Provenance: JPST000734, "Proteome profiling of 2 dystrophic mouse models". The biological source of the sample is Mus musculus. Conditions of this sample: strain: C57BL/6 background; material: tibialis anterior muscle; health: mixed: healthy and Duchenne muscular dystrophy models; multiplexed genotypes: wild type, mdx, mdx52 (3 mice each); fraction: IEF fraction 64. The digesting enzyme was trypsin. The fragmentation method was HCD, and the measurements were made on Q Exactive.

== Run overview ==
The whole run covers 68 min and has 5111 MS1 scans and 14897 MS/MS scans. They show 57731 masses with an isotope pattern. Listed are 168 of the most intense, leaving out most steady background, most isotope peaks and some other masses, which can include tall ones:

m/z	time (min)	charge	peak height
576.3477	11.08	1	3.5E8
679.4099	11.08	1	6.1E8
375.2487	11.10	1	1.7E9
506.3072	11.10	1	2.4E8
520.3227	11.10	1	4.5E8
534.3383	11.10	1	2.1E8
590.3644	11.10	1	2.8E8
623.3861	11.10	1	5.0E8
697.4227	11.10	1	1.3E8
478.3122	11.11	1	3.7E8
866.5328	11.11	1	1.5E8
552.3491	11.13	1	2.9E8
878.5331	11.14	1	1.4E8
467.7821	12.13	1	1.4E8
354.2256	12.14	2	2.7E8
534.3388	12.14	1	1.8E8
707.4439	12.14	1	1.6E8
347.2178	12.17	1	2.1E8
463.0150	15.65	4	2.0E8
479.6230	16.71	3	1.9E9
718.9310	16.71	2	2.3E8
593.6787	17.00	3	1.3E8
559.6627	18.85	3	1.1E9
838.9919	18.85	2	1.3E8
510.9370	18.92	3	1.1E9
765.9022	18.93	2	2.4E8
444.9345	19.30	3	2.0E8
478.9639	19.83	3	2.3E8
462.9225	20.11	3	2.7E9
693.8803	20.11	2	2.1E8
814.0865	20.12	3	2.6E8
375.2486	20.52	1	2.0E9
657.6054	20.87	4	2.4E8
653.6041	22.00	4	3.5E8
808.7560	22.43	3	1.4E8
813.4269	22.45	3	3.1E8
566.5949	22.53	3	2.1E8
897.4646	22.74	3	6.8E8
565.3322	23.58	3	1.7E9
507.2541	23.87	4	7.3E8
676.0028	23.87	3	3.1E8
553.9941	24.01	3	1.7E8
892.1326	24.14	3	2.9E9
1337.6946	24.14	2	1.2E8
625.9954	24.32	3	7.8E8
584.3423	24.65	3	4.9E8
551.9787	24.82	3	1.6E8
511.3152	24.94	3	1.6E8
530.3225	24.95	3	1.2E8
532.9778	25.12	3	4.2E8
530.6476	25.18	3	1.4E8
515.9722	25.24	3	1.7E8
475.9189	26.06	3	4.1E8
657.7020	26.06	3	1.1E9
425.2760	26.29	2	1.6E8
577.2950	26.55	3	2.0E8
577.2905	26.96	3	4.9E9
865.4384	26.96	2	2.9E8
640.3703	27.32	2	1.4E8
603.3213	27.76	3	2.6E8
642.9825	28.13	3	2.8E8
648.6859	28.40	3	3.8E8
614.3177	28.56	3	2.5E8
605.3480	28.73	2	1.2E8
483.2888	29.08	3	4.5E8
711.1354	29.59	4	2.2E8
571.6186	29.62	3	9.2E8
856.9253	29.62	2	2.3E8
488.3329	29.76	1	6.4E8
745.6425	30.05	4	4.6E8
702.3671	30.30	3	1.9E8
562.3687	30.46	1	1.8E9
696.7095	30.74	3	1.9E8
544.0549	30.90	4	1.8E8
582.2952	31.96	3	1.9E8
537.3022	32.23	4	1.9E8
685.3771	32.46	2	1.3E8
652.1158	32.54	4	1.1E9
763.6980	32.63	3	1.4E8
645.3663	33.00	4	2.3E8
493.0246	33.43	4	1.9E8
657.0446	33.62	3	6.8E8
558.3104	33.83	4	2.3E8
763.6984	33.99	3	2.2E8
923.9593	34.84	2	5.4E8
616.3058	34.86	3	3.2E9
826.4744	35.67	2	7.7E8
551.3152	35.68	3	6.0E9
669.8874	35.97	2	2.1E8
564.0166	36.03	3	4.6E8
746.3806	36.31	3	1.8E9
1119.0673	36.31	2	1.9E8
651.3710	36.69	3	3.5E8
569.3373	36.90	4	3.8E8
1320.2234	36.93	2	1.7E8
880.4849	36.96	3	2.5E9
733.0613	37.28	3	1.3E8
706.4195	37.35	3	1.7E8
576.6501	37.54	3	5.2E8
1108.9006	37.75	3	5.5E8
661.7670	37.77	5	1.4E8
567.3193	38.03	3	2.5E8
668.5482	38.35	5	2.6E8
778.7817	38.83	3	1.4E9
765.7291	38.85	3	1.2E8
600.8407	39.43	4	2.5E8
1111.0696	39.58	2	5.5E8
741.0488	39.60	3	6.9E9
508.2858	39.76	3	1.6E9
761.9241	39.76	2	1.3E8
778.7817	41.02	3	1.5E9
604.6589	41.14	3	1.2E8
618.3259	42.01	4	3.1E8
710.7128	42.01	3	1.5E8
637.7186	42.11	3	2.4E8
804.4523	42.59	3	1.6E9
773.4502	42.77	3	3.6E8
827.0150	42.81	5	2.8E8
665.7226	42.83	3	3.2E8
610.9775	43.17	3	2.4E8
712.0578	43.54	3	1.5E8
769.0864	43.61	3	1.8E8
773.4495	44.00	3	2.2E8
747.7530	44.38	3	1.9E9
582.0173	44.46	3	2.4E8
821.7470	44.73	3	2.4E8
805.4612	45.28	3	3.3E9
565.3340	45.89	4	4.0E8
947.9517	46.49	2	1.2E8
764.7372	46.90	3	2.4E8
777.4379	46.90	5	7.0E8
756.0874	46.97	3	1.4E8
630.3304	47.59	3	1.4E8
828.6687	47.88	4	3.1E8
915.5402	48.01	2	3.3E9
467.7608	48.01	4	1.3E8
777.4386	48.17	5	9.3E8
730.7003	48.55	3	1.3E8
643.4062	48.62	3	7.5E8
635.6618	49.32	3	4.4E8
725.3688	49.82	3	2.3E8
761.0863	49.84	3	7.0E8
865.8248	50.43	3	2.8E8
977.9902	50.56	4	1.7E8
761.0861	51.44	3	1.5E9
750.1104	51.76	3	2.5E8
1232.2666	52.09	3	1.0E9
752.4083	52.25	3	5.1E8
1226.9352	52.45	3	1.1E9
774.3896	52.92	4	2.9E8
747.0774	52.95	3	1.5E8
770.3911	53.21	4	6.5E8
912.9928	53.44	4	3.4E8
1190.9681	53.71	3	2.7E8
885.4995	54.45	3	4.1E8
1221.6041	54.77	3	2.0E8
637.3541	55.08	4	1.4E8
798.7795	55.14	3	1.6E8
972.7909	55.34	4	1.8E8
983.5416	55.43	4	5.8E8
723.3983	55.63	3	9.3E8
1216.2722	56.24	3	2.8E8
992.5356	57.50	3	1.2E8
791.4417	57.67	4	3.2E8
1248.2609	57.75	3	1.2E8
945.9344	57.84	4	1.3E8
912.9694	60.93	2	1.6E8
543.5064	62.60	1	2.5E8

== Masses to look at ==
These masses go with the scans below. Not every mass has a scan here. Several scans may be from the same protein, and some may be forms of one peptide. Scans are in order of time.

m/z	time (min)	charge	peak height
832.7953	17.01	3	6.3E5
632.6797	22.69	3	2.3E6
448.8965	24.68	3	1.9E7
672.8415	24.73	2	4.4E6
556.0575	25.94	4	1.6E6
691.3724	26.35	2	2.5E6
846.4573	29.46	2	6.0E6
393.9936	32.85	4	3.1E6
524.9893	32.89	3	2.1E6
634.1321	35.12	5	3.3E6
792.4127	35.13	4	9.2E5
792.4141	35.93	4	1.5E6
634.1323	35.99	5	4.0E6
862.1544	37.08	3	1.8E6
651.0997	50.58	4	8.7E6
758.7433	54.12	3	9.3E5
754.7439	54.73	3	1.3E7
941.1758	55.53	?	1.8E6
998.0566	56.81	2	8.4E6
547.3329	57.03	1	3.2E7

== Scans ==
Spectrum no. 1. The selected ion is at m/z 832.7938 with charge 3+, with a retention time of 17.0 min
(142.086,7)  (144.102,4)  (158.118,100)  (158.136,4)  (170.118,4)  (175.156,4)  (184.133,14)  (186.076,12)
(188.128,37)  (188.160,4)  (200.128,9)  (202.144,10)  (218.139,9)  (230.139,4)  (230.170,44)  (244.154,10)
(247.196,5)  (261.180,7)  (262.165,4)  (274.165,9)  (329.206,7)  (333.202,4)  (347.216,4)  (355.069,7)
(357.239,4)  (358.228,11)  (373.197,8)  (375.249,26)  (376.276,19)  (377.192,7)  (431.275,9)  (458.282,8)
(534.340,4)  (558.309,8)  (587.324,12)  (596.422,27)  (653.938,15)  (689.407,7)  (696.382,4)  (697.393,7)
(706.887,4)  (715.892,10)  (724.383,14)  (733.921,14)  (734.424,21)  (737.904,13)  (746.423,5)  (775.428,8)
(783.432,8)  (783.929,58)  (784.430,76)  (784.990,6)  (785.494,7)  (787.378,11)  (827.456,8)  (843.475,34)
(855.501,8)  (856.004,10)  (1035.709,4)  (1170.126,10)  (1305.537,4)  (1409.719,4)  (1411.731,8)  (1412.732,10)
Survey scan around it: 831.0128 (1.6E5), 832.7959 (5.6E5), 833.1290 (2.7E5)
Possible identities:
1) [TMT6plex]-QAENDSSNDDK[TMT6plex]TK[TMT6plex]K[TMT6plex] [90%]
Labelled peaks: 230.170 -> tag ion | 596.422 -> y4²⁺ | 376.276 -> y1 | 653.938 -> y5²⁺ | 787.378 -> b5 | 358.228 -> b1 | 856.004 -> y9²⁺ 13C | 855.501 -> y9²⁺ | 558.309 -> b3 | 1305.537 -> b10

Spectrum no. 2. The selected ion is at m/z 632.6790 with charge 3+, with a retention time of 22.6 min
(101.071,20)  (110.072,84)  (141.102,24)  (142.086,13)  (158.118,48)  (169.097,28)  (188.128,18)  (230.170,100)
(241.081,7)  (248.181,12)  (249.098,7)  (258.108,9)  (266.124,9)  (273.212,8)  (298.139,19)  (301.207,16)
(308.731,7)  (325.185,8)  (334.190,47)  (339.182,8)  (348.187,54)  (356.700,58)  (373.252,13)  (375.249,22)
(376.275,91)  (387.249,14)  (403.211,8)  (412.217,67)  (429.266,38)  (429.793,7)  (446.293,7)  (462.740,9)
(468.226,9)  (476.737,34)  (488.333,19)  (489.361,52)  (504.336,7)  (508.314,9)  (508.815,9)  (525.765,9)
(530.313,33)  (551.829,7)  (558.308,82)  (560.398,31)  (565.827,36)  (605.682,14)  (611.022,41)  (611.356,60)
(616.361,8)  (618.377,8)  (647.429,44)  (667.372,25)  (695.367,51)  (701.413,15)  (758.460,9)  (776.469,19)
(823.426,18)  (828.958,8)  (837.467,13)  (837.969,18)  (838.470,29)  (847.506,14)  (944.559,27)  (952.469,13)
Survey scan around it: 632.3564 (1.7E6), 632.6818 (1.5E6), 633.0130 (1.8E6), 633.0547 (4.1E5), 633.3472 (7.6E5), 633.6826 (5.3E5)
Possible identities:
1) [TMT6plex]-AQEHQEPAESALK[TMT6plex] [99%]
Labelled peaks: 230.170 -> tag ion | 376.275 -> y1 | 110.072 -> immonium H | 558.308 -> b3 | 412.217 -> b5²⁺ | 348.187 -> b4²⁺ | 489.361 -> y2 | 695.367 -> b4 | 647.429 -> y4 | 429.266 -> b2 | 476.737 -> b6²⁺ | 530.313 -> a3 | 560.398 -> y3 | 169.097 -> int. PA | 944.559 -> y7 | 667.372 -> a4 | 141.102 -> int. PA-CO | 101.071 -> immonium Q | 776.469 -> y5 | 298.139 -> int. EPA | 823.426 -> b5 | 301.207 -> b1 | 847.506 -> y6 | 952.469 -> b6 | 468.226 -> b6-NH3²⁺ | 258.108 -> int. QE | 266.124 -> int. HQ | 758.460 -> y5-H2O | 403.211 -> b5-H2O²⁺ | 273.212 -> a1 | 339.182 -> b4-H2O²⁺

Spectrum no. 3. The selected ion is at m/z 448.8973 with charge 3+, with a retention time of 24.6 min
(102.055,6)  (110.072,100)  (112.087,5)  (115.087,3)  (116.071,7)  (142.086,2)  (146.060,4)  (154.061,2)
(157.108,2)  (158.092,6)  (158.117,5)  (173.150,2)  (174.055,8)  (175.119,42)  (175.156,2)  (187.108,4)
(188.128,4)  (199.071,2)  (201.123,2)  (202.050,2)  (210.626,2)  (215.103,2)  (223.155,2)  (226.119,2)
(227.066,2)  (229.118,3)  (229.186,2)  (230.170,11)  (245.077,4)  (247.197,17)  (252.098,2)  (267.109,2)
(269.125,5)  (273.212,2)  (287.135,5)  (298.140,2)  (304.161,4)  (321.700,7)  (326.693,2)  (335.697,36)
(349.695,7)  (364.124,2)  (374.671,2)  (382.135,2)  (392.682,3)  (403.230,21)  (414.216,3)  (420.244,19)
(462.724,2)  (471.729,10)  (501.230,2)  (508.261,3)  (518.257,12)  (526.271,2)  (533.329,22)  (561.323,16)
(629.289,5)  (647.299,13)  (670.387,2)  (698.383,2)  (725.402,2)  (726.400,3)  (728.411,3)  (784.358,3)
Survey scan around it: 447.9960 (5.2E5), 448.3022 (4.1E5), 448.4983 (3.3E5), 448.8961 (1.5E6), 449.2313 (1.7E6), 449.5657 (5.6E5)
Possible identities:
1) [TMT6plex]-W[Dioxidation]IHEDVER [90%]
Labelled peaks: 110.072 -> immonium H | 175.119 -> y1 | 533.329 -> a2 | 403.230 -> y3 | 420.244 -> a1 | 561.323 -> b2 | 647.299 -> y5 | 518.257 -> y4 | 230.170 -> tag ion | 471.729 -> b5²⁺ | 349.695 -> b3²⁺ | 102.055 -> immonium E | 158.092 -> y1-NH3 | 287.135 -> y2-NH3 | 112.087 -> immonium R-NH3 | 629.289 -> y5-H2O | 304.161 -> y2 | 245.077 -> int. ED | 187.108 -> int. DV-CO | 229.118 -> int. VE | 414.216 -> b4²⁺ | 784.358 -> y6 | 392.682 -> y6²⁺ | 267.109 -> int. HE | 698.383 -> b3 | 215.103 -> int. DV | 227.066 -> int. ED-H2O | 382.135 -> int. HED | 157.108 -> y1-H2O | 201.123 -> int. VE-CO | 462.724 -> b5-H2O²⁺ | 364.124 -> int. HED-H2O | 670.387 -> a3 | 501.230 -> y4-NH3

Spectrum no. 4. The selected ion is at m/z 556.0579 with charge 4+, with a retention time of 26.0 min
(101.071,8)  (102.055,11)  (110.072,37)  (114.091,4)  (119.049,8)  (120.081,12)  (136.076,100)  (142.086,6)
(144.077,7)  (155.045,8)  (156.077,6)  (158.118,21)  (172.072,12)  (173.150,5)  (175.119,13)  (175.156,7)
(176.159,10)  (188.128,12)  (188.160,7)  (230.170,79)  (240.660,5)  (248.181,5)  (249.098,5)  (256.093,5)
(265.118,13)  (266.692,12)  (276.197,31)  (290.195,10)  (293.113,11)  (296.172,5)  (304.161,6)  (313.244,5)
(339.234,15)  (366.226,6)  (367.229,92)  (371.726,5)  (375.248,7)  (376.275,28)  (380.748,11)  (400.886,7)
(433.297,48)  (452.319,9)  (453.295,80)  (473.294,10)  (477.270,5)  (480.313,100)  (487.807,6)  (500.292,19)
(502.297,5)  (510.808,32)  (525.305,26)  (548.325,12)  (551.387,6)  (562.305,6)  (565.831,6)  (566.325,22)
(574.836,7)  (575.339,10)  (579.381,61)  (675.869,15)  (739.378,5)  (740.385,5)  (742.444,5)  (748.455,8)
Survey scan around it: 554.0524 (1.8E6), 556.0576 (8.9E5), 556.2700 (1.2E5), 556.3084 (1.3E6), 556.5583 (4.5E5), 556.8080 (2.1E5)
Possible identities:
1) [TMT6plex]-HLVYESDQN[Deamidated]K[TMT6plex]DGK[TMT6plex] [98%]
Labelled peaks: 480.313 -> b2 | 136.076 -> immonium Y | 367.229 -> b1 | 453.295 -> y4²⁺ | 230.170 -> tag ion | 579.381 -> b3 | 433.297 -> y2 | 110.072 -> immonium H | 510.808 -> y5²⁺ | 376.275 -> y1 | 566.325 -> y6-NH3²⁺ | 675.869 -> y8²⁺ | 339.234 -> a1 | 265.118 -> int. YE-CO | 548.325 -> y3 | 293.113 -> int. YE | 102.055 -> immonium E | 575.339 -> y6²⁺ 13C | 473.294 -> int. N[Deamidated]K[TMT6plex] | 290.195 -> b3²⁺ | 452.319 -> a2 | 101.071 -> immonium Q | 574.836 -> y6²⁺ | 565.831 -> y6-H2O²⁺ | 551.387 -> a3 | 740.385 -> y9²⁺ | 240.660 -> b2²⁺ | 742.444 -> b4 | 502.297 -> y5-NH3²⁺ | 371.726 -> b4²⁺

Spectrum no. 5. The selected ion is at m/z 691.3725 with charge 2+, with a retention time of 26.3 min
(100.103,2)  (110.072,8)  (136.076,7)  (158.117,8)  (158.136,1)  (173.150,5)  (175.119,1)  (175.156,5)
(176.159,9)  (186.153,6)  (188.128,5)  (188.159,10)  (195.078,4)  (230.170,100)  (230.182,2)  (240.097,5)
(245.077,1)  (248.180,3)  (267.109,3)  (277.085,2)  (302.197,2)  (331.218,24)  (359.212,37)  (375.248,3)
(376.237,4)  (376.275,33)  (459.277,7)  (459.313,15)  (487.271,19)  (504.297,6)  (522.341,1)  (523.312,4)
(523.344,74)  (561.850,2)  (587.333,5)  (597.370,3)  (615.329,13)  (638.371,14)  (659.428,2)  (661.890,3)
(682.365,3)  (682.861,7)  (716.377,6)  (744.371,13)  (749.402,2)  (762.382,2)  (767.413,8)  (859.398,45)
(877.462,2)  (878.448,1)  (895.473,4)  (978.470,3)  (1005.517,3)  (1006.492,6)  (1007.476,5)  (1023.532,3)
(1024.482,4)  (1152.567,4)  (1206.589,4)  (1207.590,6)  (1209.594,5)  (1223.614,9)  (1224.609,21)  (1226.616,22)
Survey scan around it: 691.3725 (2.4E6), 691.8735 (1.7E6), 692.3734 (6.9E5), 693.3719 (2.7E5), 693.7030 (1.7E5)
Possible identities:
1) [TMT6plex]-EQQEDFK[TMT6plex] [99%]
Labelled peaks: 230.170 -> tag ion | 523.344 -> y2 | 859.398 -> b5 | 359.212 -> b1 | 376.275 -> y1 | 331.218 -> a1 | 487.271 -> b2 | 638.371 -> y3 | 744.371 -> b4 | 615.329 -> b3 | 767.413 -> y4 | 682.861 -> p-NH3²⁺ | 459.277 -> a2 | 716.377 -> a4 | 587.333 -> a3 | 895.473 -> y5 | 1023.532 -> y6 | 682.365 -> p-H2O²⁺ | 1005.517 -> y6-H2O | 749.402 -> y4-H2O | 877.462 -> y5-H2O | 245.077 -> int. ED | 878.448 -> y5-NH3

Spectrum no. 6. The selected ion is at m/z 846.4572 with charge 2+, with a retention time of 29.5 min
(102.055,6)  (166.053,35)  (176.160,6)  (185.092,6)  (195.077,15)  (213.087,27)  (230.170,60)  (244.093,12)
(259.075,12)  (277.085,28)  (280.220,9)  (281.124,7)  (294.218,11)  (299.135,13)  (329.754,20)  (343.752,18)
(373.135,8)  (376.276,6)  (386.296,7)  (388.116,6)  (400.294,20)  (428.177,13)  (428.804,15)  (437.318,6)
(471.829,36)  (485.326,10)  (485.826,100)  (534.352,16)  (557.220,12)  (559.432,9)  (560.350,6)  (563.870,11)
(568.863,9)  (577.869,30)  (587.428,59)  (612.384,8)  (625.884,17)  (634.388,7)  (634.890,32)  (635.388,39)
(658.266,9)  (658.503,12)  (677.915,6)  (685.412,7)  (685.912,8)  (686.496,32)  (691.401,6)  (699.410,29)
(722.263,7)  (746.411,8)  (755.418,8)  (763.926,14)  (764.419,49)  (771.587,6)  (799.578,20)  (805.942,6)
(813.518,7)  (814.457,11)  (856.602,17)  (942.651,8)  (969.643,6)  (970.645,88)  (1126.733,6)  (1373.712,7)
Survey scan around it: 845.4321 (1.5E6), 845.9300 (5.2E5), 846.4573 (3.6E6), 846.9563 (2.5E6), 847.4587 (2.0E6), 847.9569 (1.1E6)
Possible identities:
1) [TMT6plex]-K[TMT6plex]VLGNPSNEEM[Oxidation] [99%]
Labelled peaks: 485.826 -> b5²⁺ | 970.645 -> b5 | 230.170 -> tag ion | 587.428 -> b1 | 635.388 -> b8²⁺ 13C | 166.053 -> y1 | 634.890 -> b8²⁺ | 686.496 -> b2 | 577.869 -> b7²⁺ | 699.410 -> b9²⁺ | 277.085 -> y2-H2O | 799.578 -> b3 | 625.884 -> b8-H2O²⁺ | 856.602 -> b4 | 534.352 -> b6²⁺ | 763.926 -> b10²⁺ | 428.177 -> int. PSNE | 299.135 -> int. NPS | 557.220 -> int. PSNEE | 658.503 -> a2 | 244.093 -> int. NE | 814.457 -> p-CH4SO²⁺ | 658.266 -> y6-CH4SO | 559.432 -> a1 | 568.863 -> b7-H2O²⁺ | 755.418 -> b10-NH3²⁺ | 373.135 -> int. NEE | 942.651 -> a5 | 281.124 -> int. NPS-H2O | 722.263 -> y6 | 771.587 -> a3 | 102.055 -> immonium E | 185.092 -> int. PS

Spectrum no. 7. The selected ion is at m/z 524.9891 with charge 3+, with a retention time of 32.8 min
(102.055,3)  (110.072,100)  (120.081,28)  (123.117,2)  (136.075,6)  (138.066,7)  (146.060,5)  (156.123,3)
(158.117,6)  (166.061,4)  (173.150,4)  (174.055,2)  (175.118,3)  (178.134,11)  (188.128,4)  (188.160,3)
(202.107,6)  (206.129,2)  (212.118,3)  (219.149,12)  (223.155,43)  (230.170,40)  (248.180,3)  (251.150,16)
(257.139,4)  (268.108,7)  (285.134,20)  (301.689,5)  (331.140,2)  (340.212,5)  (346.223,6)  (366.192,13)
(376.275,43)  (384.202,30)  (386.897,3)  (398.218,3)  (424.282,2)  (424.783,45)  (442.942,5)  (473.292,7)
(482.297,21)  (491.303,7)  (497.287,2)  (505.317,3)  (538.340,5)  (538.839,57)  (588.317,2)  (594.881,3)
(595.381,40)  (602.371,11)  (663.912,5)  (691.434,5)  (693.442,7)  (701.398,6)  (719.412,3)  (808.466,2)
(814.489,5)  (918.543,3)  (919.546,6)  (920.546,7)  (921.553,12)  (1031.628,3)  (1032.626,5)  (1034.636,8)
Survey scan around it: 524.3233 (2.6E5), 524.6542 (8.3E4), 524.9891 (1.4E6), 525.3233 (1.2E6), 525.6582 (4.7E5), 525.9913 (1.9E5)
Possible identities:
1) VFHILDK[TMT6plex]DK[TMT6plex] [99%]
Labelled peaks: 110.072 -> immonium H | 538.839 -> y5²⁺ | 424.783 -> y3²⁺ | 376.275 -> y1 | 223.155 -> int. HI-CO | 230.170 -> tag ion | 595.381 -> y6²⁺ | 384.202 -> b3 | 120.081 -> immonium F | 482.297 -> y4²⁺ | 285.134 -> int. FH | 251.150 -> int. HI | 366.192 -> b3-H2O | 219.149 -> a2 | 491.303 -> y2 | 473.292 -> y2-H2O | 701.398 -> int. LDK[TMT6plex]D | 663.912 -> y7²⁺ | 442.942 -> y7³⁺ | 257.139 -> int. FH-CO | 398.218 -> int. FHI | 588.317 -> int. DK[TMT6plex]D | 497.287 -> b4

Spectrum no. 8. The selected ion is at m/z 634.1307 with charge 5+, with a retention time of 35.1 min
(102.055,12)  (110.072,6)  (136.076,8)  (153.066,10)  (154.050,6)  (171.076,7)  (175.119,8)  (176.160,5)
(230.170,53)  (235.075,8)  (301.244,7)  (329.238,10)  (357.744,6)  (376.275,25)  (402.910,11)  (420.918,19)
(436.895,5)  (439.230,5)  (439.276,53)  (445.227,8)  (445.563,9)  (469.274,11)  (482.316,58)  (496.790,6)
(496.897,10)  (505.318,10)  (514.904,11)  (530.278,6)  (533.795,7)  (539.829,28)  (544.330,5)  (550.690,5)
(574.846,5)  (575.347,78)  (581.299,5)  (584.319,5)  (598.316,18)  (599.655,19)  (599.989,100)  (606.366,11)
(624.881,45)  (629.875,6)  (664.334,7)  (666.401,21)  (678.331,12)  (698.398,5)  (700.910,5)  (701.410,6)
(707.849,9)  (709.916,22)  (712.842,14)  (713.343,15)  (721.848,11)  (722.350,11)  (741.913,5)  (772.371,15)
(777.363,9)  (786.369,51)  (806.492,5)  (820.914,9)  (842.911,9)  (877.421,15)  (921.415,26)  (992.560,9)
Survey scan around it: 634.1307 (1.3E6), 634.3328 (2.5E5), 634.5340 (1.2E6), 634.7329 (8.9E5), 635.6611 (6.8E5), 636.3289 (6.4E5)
Possible identities:
1) [TMT6plex]-VHTVRDEEC[Carbamidomethyl]SELSM[Oxidation]VADK[TMT6plex]TEK[TMT6plex] [99%]
Labelled peaks: 575.347 -> y6²⁺ | 482.316 -> y4²⁺ | 230.170 -> tag ion | 786.369 -> b11²⁺ | 624.881 -> y7²⁺ | 539.829 -> y5²⁺ | 376.275 -> y1 | 709.916 -> y9-CH4SO²⁺ | 666.401 -> y8-CH4SO²⁺ | 598.316 -> b8²⁺ | 713.343 -> b10-H2O²⁺ 13C | 877.421 -> b13-H2O²⁺ | 712.842 -> b10-H2O²⁺ | 678.331 -> b9²⁺ | 102.055 -> immonium E | 722.350 -> b10²⁺ 13C | 469.274 -> b6²⁺ | 606.366 -> y3 | 721.848 -> b10²⁺ | 329.238 -> b1 | 505.318 -> y2 | 777.363 -> b11-H2O²⁺ | 842.911 -> b12²⁺ | 235.075 -> int. SM[Oxidation] | 301.244 -> a1 | 533.795 -> b7²⁺ | 110.072 -> immonium H | 741.913 -> y9²⁺ | 698.398 -> y8²⁺ | 544.330 -> int. ADK[TMT6plex]

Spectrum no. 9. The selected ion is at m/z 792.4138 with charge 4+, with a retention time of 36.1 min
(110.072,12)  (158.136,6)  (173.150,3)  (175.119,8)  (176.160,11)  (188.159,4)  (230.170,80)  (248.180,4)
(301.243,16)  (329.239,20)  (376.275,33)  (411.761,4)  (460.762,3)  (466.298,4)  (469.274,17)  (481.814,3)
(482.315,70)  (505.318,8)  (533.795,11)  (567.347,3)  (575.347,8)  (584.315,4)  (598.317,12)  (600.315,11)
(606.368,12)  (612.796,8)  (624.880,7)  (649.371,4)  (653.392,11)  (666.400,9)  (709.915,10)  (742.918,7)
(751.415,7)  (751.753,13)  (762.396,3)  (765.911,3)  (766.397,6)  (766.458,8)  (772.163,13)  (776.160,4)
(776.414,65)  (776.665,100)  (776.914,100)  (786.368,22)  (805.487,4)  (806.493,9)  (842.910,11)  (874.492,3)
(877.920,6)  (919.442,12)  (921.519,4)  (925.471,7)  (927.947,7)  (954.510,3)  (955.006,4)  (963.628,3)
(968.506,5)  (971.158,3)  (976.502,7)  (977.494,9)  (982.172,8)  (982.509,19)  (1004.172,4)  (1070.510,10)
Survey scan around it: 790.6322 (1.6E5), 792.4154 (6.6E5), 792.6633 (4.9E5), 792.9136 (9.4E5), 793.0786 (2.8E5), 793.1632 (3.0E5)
The same neutral mass as scan 8, in a different charge state. The peaks in common include scan 8's b11²⁺, b12²⁺, y1, y2, y3, y4²⁺, y6²⁺ and y7²⁺.
Possible identities:
1) [TMT6plex]-VHTVRDEEC[Carbamidomethyl]SELSM[Oxidation]VADK[TMT6plex]TEK[TMT6plex] [99%]
Labelled peaks: 776.914 -> p-CH4SO⁴⁺ 13C2 | 776.665 -> p-CH4SO⁴⁺ 13C | 230.170 -> tag ion | 482.315 -> y4²⁺ | 776.414 -> p-CH4SO⁴⁺ | 376.275 -> y1 | 786.368 -> b11²⁺ | 329.239 -> b1 | 469.274 -> b6²⁺ | 301.243 -> a1 | 606.368 -> y3 | 110.072 -> immonium H | 598.317 -> b8²⁺ | 533.795 -> b7²⁺ | 842.910 -> b12²⁺ | 575.347 -> y6²⁺ | 505.318 -> y2 | 624.880 -> y7²⁺ | 877.920 -> b13-NH3²⁺ | 411.761 -> b5²⁺ | 466.298 -> b2 | 805.487 -> b5-NH3 | 567.347 -> b3 | 963.628 -> y4 | 460.762 -> b6-NH3²⁺

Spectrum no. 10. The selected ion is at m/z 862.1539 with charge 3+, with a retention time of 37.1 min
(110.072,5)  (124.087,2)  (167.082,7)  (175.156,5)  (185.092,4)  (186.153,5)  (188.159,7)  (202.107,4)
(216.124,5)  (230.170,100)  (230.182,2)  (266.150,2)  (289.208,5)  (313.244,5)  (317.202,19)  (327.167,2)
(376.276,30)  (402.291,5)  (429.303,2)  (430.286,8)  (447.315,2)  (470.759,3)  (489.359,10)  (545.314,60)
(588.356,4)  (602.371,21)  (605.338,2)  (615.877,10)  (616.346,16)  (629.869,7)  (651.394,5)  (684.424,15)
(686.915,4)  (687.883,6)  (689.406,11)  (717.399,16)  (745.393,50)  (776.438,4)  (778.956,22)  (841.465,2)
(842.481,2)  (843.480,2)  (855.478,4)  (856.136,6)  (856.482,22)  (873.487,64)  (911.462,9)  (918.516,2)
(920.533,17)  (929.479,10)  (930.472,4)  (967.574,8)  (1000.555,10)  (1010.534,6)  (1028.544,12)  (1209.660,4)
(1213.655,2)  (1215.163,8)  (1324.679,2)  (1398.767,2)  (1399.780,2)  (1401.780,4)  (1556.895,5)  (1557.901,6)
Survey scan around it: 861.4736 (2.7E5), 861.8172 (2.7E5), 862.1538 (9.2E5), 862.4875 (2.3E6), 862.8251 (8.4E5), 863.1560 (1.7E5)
Possible identities:
1) [TMT6plex]-SLDAEPSVPSAAK[TMT6plex]PSSPEK[TMT6plex] [99%]
Labelled peaks: 230.170 -> tag ion | 873.487 -> y6 | 545.314 -> b3 | 745.393 -> b5 | 376.276 -> y1 | 778.956 -> y11²⁺ | 856.482 -> b13²⁺ | 602.371 -> y3 | 317.202 -> b1 | 920.533 -> y14²⁺ | 616.346 -> b4 | 717.399 -> a5 | 684.424 -> int. PSAAK[TMT6plex] | 1028.544 -> b8 | 689.406 -> y4 | 929.479 -> b7 | 1000.555 -> a8 | 615.877 -> y7²⁺ | 911.462 -> b7-H2O | 430.286 -> b2 | 167.082 -> int. PS-H2O | 1557.901 -> y11 13C | 1010.534 -> b8-H2O | 1556.895 -> y11 | 402.291 -> a2 | 651.394 -> y8²⁺ | 289.208 -> a1 | 686.915 -> y9²⁺ | 185.092 -> int. PS | 855.478 -> y6-H2O | 776.438 -> y5 | 588.356 -> a4 | 327.167 -> int. PSAA | 429.303 -> int. AK[TMT6plex]

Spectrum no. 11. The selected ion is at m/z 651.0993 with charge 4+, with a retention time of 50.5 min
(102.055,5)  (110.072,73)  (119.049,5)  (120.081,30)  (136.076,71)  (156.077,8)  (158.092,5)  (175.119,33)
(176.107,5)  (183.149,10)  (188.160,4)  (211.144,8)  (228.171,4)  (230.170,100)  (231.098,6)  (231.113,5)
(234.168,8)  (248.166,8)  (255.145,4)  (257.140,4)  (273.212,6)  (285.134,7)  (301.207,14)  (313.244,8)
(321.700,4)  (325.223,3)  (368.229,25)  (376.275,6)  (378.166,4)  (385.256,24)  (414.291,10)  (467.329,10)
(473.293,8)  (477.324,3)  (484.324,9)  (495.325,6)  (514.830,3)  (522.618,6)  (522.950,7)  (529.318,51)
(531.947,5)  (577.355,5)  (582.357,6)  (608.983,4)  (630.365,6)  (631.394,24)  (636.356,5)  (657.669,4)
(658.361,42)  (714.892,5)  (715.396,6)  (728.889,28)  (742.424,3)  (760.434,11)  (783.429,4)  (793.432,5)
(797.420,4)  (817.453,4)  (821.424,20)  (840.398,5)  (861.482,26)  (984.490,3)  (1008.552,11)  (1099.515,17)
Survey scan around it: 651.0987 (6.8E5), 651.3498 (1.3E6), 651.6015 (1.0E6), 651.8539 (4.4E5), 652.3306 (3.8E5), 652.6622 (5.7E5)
Possible identities:
1) [TMT6plex]-ALDEYYDK[TMT6plex]HFTEFVPLR [99%]
Labelled peaks: 230.170 -> tag ion | 110.072 -> immonium H | 136.076 -> immonium Y | 529.318 -> b3 | 658.361 -> b4 | 175.119 -> y1 | 120.081 -> immonium F | 728.889 -> b8²⁺ | 861.482 -> y7 | 368.229 -> y3-NH3 | 385.256 -> y3 | 631.394 -> y5 | 821.424 -> b5 | 1099.515 -> b7 | 301.207 -> b1 | 1008.552 -> y8 | 760.434 -> y6 | 467.329 -> int. K[TMT6plex]H-CO | 183.149 -> int. PL-CO | 414.291 -> b2 | 484.324 -> y4 | 211.144 -> int. PL | 473.293 -> int. DK[TMT6plex] | 285.134 -> int. HF | 630.365 -> a4 | 495.325 -> int. K[TMT6plex]H | 231.098 -> int. TE | 273.212 -> a1 | 531.947 -> b9³⁺ | 102.055 -> immonium E | 793.432 -> a5 | 636.356 -> int. YDK[TMT6plex] | 158.092 -> y1-NH3 | 797.420 -> b9²⁺ | 378.166 -> int. FTE | 657.669 -> b12³⁺ | 257.140 -> int. HF-CO | 742.424 -> y6-H2O | 984.490 -> b6

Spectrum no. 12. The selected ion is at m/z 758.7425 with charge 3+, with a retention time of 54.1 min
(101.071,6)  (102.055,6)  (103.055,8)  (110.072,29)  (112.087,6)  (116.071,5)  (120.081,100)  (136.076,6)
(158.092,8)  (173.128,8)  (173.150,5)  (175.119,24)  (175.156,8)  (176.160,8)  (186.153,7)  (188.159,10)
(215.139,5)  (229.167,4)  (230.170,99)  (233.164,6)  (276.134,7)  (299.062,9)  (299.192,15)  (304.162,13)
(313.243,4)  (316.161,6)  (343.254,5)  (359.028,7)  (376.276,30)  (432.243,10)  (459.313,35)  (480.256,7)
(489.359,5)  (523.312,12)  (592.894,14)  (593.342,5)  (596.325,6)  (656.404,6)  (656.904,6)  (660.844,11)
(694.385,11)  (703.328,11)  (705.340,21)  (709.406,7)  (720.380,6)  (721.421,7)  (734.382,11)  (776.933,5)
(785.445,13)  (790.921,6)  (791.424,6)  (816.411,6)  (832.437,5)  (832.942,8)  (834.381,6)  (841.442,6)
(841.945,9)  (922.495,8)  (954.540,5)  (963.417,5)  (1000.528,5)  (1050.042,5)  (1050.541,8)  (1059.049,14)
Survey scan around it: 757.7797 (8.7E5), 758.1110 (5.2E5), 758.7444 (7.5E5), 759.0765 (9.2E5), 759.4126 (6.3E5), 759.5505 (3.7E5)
Possible identities:
1) [TMT6plex]-W[Oxidation]GTDEEK[TMT6plex]FITIFGTR [90%]
Labelled peaks: 120.081 -> immonium F | 230.170 -> tag ion | 175.119 -> y1 | 705.340 -> b4 | 785.445 -> y11²⁺ | 734.382 -> b8²⁺ | 694.385 -> y6 | 660.844 -> b7²⁺ | 432.243 -> b1 | 841.945 -> b10²⁺ 13C | 158.092 -> y1-NH3 | 832.942 -> b10-H2O²⁺ 13C | 480.256 -> y4 | 791.424 -> b9²⁺ 13C | 834.381 -> b5 | 112.087 -> immonium R-NH3 | 656.904 -> y9²⁺ 13C | 790.921 -> b9²⁺ | 656.404 -> y9²⁺ | 841.442 -> b10²⁺ | 316.161 -> y3-NH3 | 102.055 -> immonium E | 593.342 -> y5 | 776.933 -> y11-NH3²⁺ | 832.437 -> b10-H2O²⁺ | 963.417 -> b6 | 954.540 -> y8

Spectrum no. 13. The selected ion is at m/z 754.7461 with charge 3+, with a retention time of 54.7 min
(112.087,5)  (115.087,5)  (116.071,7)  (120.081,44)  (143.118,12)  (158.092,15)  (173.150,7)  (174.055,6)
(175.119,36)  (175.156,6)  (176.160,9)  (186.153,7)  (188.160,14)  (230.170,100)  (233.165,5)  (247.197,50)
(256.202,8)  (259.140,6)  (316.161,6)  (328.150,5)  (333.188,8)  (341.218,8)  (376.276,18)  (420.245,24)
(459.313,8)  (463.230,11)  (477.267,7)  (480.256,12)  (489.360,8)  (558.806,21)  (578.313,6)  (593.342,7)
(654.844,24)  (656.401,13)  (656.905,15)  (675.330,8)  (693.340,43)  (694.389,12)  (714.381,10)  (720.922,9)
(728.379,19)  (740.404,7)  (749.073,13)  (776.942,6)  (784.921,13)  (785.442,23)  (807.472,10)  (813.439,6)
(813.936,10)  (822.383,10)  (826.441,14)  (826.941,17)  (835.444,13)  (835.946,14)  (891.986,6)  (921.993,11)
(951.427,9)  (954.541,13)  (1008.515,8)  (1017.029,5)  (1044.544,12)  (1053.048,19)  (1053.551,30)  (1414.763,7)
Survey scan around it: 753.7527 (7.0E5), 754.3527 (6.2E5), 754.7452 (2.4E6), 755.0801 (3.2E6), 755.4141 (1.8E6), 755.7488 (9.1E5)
Against scan 12, the neutral mass is about 11.99 Da lighter. Recurring here: scan 12's y1, y4, y5, y6, y8, y9²⁺ and y11²⁺. Moved by the same mass, divided by the ion's charge: scan 12's b1 to 420.245, b4 to 693.340, b5 to 822.383, b6 to 951.427, b7²⁺ to 654.844.
Possible identities:
1) [TMT6plex]-W[Trp->Kynurenin]GTDEEK[TMT6plex]FITIFGTR [90%]
Labelled peaks: 230.170 -> tag ion | 120.081 -> immonium F | 693.340 -> b4 | 175.119 -> y1 | 420.245 -> b1 | 654.844 -> b7²⁺ | 785.442 -> y11²⁺ | 728.379 -> b8²⁺ | 826.941 -> b10-H2O²⁺ 13C | 656.905 -> y9²⁺ 13C | 158.092 -> y1-NH3 | 835.946 -> b10²⁺ 13C | 826.441 -> b10-H2O²⁺ | 749.073 -> p-NH3³⁺ | 954.541 -> y8 | 835.444 -> b10²⁺ | 784.921 -> b9²⁺ | 656.401 -> y9²⁺ | 694.389 -> y6 | 480.256 -> y4 | 463.230 -> y4-NH3 | 921.993 -> y14²⁺ | 807.472 -> y7 | 822.383 -> b5 | 720.922 -> y10²⁺ | 951.427 -> b6 | 675.330 -> b4-H2O | 333.188 -> y3 | 477.267 -> b2 | 593.342 -> y5 | 259.140 -> y2-NH3 | 316.161 -> y3-NH3 | 891.986 -> b11²⁺ | 578.313 -> b3 | 112.087 -> immonium R-NH3

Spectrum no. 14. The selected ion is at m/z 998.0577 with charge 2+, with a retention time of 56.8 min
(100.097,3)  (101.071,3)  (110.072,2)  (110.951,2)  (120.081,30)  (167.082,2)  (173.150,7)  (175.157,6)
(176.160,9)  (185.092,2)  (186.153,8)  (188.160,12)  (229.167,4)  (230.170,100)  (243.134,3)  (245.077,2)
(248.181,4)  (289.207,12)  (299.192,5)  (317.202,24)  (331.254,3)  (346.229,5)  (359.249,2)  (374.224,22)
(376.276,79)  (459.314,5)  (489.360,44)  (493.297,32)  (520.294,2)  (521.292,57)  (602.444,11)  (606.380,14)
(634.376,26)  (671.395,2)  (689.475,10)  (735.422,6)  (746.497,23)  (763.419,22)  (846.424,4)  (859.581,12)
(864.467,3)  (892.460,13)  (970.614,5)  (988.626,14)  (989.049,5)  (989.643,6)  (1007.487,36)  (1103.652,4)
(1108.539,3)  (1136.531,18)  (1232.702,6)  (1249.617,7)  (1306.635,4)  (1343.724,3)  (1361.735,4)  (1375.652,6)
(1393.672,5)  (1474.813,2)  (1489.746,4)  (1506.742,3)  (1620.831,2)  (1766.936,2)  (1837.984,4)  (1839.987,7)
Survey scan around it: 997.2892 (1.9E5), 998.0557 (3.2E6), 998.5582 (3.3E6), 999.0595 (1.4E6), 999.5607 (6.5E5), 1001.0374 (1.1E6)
Possible identities:
1) [TMT6plex]-SGFIEEDELGSILK[TMT6plex] [99%]
Labelled peaks: 230.170 -> tag ion | 376.276 -> y1 | 521.292 -> b3 | 489.360 -> y2 | 1007.487 -> b7 | 493.297 -> a3 | 120.081 -> immonium F | 634.376 -> b4 | 317.202 -> b1 | 746.497 -> y5 | 763.419 -> b5 | 374.224 -> b2 | 1136.531 -> b8 | 606.380 -> a4 | 988.626 -> y7 | 892.460 -> b6 | 859.581 -> y6 | 289.207 -> a1 | 602.444 -> y3 | 689.475 -> y4 | 1249.617 -> b9 | 735.422 -> a5 | 1232.702 -> y9 | 1375.652 -> b11-H2O | 970.614 -> y7-H2O | 1393.672 -> b11 | 989.049 -> p-H2O²⁺ | 346.229 -> a2 | 1103.652 -> y8 | 1306.635 -> b10 | 1361.735 -> y10 | 1108.539 -> a8 | 1343.724 -> y10-H2O | 243.134 -> int. IE | 864.467 -> a6 | 1506.742 -> b12 | 1474.813 -> y11 | 245.077 -> int. ED | 359.249 -> y1-NH3

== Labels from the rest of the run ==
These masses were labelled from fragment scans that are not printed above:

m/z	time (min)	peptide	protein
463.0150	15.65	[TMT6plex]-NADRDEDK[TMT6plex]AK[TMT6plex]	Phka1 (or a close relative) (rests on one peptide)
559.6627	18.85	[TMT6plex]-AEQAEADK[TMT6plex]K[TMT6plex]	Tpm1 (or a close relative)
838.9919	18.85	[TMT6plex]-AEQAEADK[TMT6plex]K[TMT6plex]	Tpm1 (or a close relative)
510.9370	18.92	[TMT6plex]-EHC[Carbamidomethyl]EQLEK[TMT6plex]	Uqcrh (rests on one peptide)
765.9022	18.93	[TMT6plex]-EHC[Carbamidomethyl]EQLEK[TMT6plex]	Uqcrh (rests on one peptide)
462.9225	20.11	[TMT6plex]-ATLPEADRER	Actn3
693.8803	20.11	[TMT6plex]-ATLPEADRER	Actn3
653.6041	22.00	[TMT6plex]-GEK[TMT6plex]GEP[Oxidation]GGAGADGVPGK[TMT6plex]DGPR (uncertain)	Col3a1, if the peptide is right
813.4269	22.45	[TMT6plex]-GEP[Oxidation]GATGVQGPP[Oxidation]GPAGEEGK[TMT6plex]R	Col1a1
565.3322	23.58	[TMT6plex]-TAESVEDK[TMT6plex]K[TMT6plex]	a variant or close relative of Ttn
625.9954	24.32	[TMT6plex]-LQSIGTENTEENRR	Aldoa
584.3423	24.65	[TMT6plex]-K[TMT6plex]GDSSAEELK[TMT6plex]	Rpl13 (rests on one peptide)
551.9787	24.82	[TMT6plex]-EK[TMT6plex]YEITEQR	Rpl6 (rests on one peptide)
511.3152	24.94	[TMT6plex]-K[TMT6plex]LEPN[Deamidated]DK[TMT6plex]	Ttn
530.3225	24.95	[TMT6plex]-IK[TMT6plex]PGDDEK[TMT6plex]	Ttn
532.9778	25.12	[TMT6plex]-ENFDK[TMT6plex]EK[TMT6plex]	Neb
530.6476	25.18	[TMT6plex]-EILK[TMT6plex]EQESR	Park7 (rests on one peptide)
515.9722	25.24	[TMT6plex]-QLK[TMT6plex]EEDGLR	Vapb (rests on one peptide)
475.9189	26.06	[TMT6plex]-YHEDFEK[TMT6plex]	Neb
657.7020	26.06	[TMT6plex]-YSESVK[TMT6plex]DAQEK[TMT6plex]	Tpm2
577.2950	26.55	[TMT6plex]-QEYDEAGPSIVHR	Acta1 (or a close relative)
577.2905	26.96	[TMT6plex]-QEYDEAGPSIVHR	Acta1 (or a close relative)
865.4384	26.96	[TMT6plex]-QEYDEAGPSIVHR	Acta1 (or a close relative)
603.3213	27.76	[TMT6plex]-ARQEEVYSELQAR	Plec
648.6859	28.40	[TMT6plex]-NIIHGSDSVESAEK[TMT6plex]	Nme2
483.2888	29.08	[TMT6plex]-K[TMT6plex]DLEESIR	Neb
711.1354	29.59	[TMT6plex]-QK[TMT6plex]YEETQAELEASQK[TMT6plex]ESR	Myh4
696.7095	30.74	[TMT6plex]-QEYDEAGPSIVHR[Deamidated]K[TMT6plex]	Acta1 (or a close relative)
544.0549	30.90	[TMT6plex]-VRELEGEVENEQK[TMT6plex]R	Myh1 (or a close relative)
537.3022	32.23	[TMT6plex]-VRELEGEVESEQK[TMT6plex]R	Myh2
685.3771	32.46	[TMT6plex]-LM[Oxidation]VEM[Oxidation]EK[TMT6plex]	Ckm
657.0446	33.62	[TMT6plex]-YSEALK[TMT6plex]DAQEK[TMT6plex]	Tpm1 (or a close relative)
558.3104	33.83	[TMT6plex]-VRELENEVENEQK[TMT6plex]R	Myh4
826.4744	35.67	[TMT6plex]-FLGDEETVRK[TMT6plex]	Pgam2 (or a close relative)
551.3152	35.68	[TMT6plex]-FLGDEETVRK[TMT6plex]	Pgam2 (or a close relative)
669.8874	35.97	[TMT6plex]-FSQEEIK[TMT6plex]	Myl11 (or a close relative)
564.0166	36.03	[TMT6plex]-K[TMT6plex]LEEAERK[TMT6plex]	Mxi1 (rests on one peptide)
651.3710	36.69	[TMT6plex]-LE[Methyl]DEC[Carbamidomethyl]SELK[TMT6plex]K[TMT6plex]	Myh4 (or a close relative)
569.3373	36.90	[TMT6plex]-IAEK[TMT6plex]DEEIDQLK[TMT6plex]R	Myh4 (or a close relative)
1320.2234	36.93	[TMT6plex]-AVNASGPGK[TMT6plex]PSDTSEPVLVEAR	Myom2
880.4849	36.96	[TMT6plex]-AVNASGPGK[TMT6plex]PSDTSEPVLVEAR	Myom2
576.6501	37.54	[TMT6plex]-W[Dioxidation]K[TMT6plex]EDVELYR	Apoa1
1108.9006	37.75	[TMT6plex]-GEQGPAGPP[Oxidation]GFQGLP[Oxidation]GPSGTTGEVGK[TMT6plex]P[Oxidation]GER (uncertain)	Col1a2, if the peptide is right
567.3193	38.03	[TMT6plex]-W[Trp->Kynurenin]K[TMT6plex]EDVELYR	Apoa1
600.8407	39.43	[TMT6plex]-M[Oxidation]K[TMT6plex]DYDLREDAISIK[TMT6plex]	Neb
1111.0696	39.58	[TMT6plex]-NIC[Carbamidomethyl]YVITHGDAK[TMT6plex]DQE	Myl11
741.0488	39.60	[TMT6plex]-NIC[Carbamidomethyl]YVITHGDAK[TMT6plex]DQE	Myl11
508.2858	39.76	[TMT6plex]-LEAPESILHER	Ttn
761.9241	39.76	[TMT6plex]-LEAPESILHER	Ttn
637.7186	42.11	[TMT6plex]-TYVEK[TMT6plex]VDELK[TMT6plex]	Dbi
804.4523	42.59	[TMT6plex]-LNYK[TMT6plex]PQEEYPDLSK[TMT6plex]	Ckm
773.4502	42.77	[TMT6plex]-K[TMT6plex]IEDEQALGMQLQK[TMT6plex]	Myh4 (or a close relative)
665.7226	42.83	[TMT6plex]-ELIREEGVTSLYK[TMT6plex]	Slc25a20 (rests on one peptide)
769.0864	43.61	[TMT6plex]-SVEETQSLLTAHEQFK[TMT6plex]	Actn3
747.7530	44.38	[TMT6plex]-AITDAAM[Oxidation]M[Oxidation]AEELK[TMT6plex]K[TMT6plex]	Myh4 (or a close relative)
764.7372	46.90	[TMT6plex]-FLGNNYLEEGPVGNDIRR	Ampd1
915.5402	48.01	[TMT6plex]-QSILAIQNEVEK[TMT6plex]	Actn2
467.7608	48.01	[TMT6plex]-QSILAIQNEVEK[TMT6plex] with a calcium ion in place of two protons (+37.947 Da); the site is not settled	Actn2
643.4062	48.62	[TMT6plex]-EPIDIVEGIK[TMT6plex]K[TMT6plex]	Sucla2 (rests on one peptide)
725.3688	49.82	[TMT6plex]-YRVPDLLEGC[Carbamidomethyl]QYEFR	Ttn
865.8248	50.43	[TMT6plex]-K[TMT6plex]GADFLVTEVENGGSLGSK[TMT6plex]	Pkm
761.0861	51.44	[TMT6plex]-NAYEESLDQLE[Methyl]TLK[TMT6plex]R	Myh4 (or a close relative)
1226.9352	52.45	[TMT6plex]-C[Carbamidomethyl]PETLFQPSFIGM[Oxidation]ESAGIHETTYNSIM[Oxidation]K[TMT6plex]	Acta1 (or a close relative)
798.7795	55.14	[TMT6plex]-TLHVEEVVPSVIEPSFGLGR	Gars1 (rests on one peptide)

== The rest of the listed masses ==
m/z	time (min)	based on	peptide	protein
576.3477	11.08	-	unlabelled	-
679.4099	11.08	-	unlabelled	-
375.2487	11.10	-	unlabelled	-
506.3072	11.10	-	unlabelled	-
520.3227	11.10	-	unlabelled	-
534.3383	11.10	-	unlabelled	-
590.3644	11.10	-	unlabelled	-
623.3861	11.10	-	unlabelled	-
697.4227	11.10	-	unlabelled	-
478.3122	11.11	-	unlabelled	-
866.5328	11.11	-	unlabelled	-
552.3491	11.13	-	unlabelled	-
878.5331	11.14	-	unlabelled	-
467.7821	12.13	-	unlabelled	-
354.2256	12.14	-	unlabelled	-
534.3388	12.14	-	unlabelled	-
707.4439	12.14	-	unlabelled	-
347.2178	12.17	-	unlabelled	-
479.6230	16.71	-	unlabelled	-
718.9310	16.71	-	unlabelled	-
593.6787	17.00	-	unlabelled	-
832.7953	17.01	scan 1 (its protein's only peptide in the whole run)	[TMT6plex]-QAENDSSNDDK[TMT6plex]TK[TMT6plex]K[TMT6plex]	Srrt (rests on one peptide)
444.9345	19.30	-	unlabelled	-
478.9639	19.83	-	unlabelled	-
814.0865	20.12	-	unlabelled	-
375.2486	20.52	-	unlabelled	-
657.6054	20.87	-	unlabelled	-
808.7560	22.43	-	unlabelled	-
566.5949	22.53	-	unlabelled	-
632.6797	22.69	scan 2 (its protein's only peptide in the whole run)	[TMT6plex]-AQEHQEPAESALK[TMT6plex]	Coq3 (rests on one peptide)
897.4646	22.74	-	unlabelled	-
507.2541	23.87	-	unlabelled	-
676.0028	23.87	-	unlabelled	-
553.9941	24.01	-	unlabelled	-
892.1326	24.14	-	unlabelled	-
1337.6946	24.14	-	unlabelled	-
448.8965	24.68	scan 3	[TMT6plex]-W[Dioxidation]IHEDVER	Calu
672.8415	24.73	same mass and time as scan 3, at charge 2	[TMT6plex]-W[Dioxidation]IHEDVER	Calu
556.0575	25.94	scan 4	[TMT6plex]-HLVYESDQN[Deamidated]K[TMT6plex]DGK[TMT6plex]	Calu
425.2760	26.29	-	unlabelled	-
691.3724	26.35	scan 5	[TMT6plex]-EQQEDFK[TMT6plex]	Myl1
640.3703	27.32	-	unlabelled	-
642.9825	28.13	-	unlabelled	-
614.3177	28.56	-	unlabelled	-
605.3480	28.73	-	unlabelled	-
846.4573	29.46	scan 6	[TMT6plex]-K[TMT6plex]VLGNPSNEEM[Oxidation]	Myl1
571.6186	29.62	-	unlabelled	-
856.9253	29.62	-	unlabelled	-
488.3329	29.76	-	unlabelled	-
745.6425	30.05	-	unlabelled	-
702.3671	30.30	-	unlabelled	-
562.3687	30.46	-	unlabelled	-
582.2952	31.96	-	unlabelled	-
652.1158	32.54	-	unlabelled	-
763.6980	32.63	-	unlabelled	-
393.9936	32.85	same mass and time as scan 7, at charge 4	VFHILDK[TMT6plex]DK[TMT6plex]	Pvalb
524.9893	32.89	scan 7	VFHILDK[TMT6plex]DK[TMT6plex]	Pvalb
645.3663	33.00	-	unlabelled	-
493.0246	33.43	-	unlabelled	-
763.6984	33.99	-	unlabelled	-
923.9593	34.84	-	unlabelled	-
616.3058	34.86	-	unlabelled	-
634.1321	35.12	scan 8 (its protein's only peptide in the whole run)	[TMT6plex]-VHTVRDEEC[Carbamidomethyl]SELSM[Oxidation]VADK[TMT6plex]TEK[TMT6plex]	Mup17 (rests on one peptide)
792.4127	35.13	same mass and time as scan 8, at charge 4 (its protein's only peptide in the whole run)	[TMT6plex]-VHTVRDEEC[Carbamidomethyl]SELSM[Oxidation]VADK[TMT6plex]TEK[TMT6plex]	Mup17 (rests on one peptide)
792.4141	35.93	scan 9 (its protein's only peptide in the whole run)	[TMT6plex]-VHTVRDEEC[Carbamidomethyl]SELSM[Oxidation]VADK[TMT6plex]TEK[TMT6plex]	Mup17 (rests on one peptide)
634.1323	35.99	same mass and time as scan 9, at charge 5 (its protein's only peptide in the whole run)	[TMT6plex]-VHTVRDEEC[Carbamidomethyl]SELSM[Oxidation]VADK[TMT6plex]TEK[TMT6plex]	Mup17 (rests on one peptide)
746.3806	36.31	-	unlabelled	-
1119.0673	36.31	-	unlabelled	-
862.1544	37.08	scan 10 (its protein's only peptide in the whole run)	[TMT6plex]-SLDAEPSVPSAAK[TMT6plex]PSSPEK[TMT6plex]	Pogz (rests on one peptide)
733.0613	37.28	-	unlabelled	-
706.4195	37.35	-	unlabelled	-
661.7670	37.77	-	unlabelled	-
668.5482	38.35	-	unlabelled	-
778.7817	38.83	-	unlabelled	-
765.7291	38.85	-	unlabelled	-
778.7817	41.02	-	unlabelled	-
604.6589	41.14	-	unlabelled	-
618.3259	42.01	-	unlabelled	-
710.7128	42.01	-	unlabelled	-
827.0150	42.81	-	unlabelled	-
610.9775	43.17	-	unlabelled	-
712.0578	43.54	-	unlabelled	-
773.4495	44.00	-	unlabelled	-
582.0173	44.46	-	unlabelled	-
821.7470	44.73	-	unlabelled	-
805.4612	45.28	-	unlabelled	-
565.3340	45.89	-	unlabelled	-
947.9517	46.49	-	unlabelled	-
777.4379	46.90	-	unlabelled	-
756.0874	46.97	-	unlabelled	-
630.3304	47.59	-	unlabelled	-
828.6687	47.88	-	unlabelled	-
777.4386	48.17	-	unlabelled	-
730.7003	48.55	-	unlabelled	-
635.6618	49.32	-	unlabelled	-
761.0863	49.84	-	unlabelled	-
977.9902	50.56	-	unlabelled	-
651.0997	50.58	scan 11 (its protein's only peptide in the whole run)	[TMT6plex]-ALDEYYDK[TMT6plex]HFTEFVPLR	Atp6v1a (rests on one peptide)
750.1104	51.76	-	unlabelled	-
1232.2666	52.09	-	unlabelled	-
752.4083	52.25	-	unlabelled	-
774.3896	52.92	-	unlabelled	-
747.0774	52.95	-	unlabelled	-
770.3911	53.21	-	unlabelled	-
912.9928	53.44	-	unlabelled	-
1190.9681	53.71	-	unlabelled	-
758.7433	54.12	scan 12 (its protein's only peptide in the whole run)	[TMT6plex]-W[Oxidation]GTDEEK[TMT6plex]FITIFGTR	Anxa5 (rests on one peptide)
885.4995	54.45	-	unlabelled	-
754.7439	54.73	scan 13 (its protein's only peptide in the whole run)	[TMT6plex]-W[Trp->Kynurenin]GTDEEK[TMT6plex]FITIFGTR	Anxa5 (rests on one peptide)
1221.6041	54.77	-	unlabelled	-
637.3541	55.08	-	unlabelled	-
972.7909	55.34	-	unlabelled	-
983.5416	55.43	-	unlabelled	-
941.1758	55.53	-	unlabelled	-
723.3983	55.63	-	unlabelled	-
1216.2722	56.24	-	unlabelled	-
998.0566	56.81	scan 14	[TMT6plex]-SGFIEEDELGSILK[TMT6plex]	Pvalb
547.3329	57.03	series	likely an ethoxylated polymer, one of a series 44.026 Da apart in neutral mass	-
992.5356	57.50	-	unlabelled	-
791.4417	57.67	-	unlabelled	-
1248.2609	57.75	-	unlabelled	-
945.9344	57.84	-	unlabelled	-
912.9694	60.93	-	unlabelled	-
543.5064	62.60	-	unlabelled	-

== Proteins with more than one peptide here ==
- Scans 3 and 4: 2 peptides of Calumenin (Calu, O35887). These scans cover residues 104-111 and 272-284 of its 315 residues.
- Scans 5 and 6: 2 peptides of Myosin light chain 1/3, skeletal muscle isoform (Myl1, P05977). These scans cover residues 44-50 and 87-97 of its 188 residues.
- Scans 7 and 14: 2 peptides of Parvalbumin alpha (Pvalb, P32848). These scans cover residues 47-69 of its 110 residues.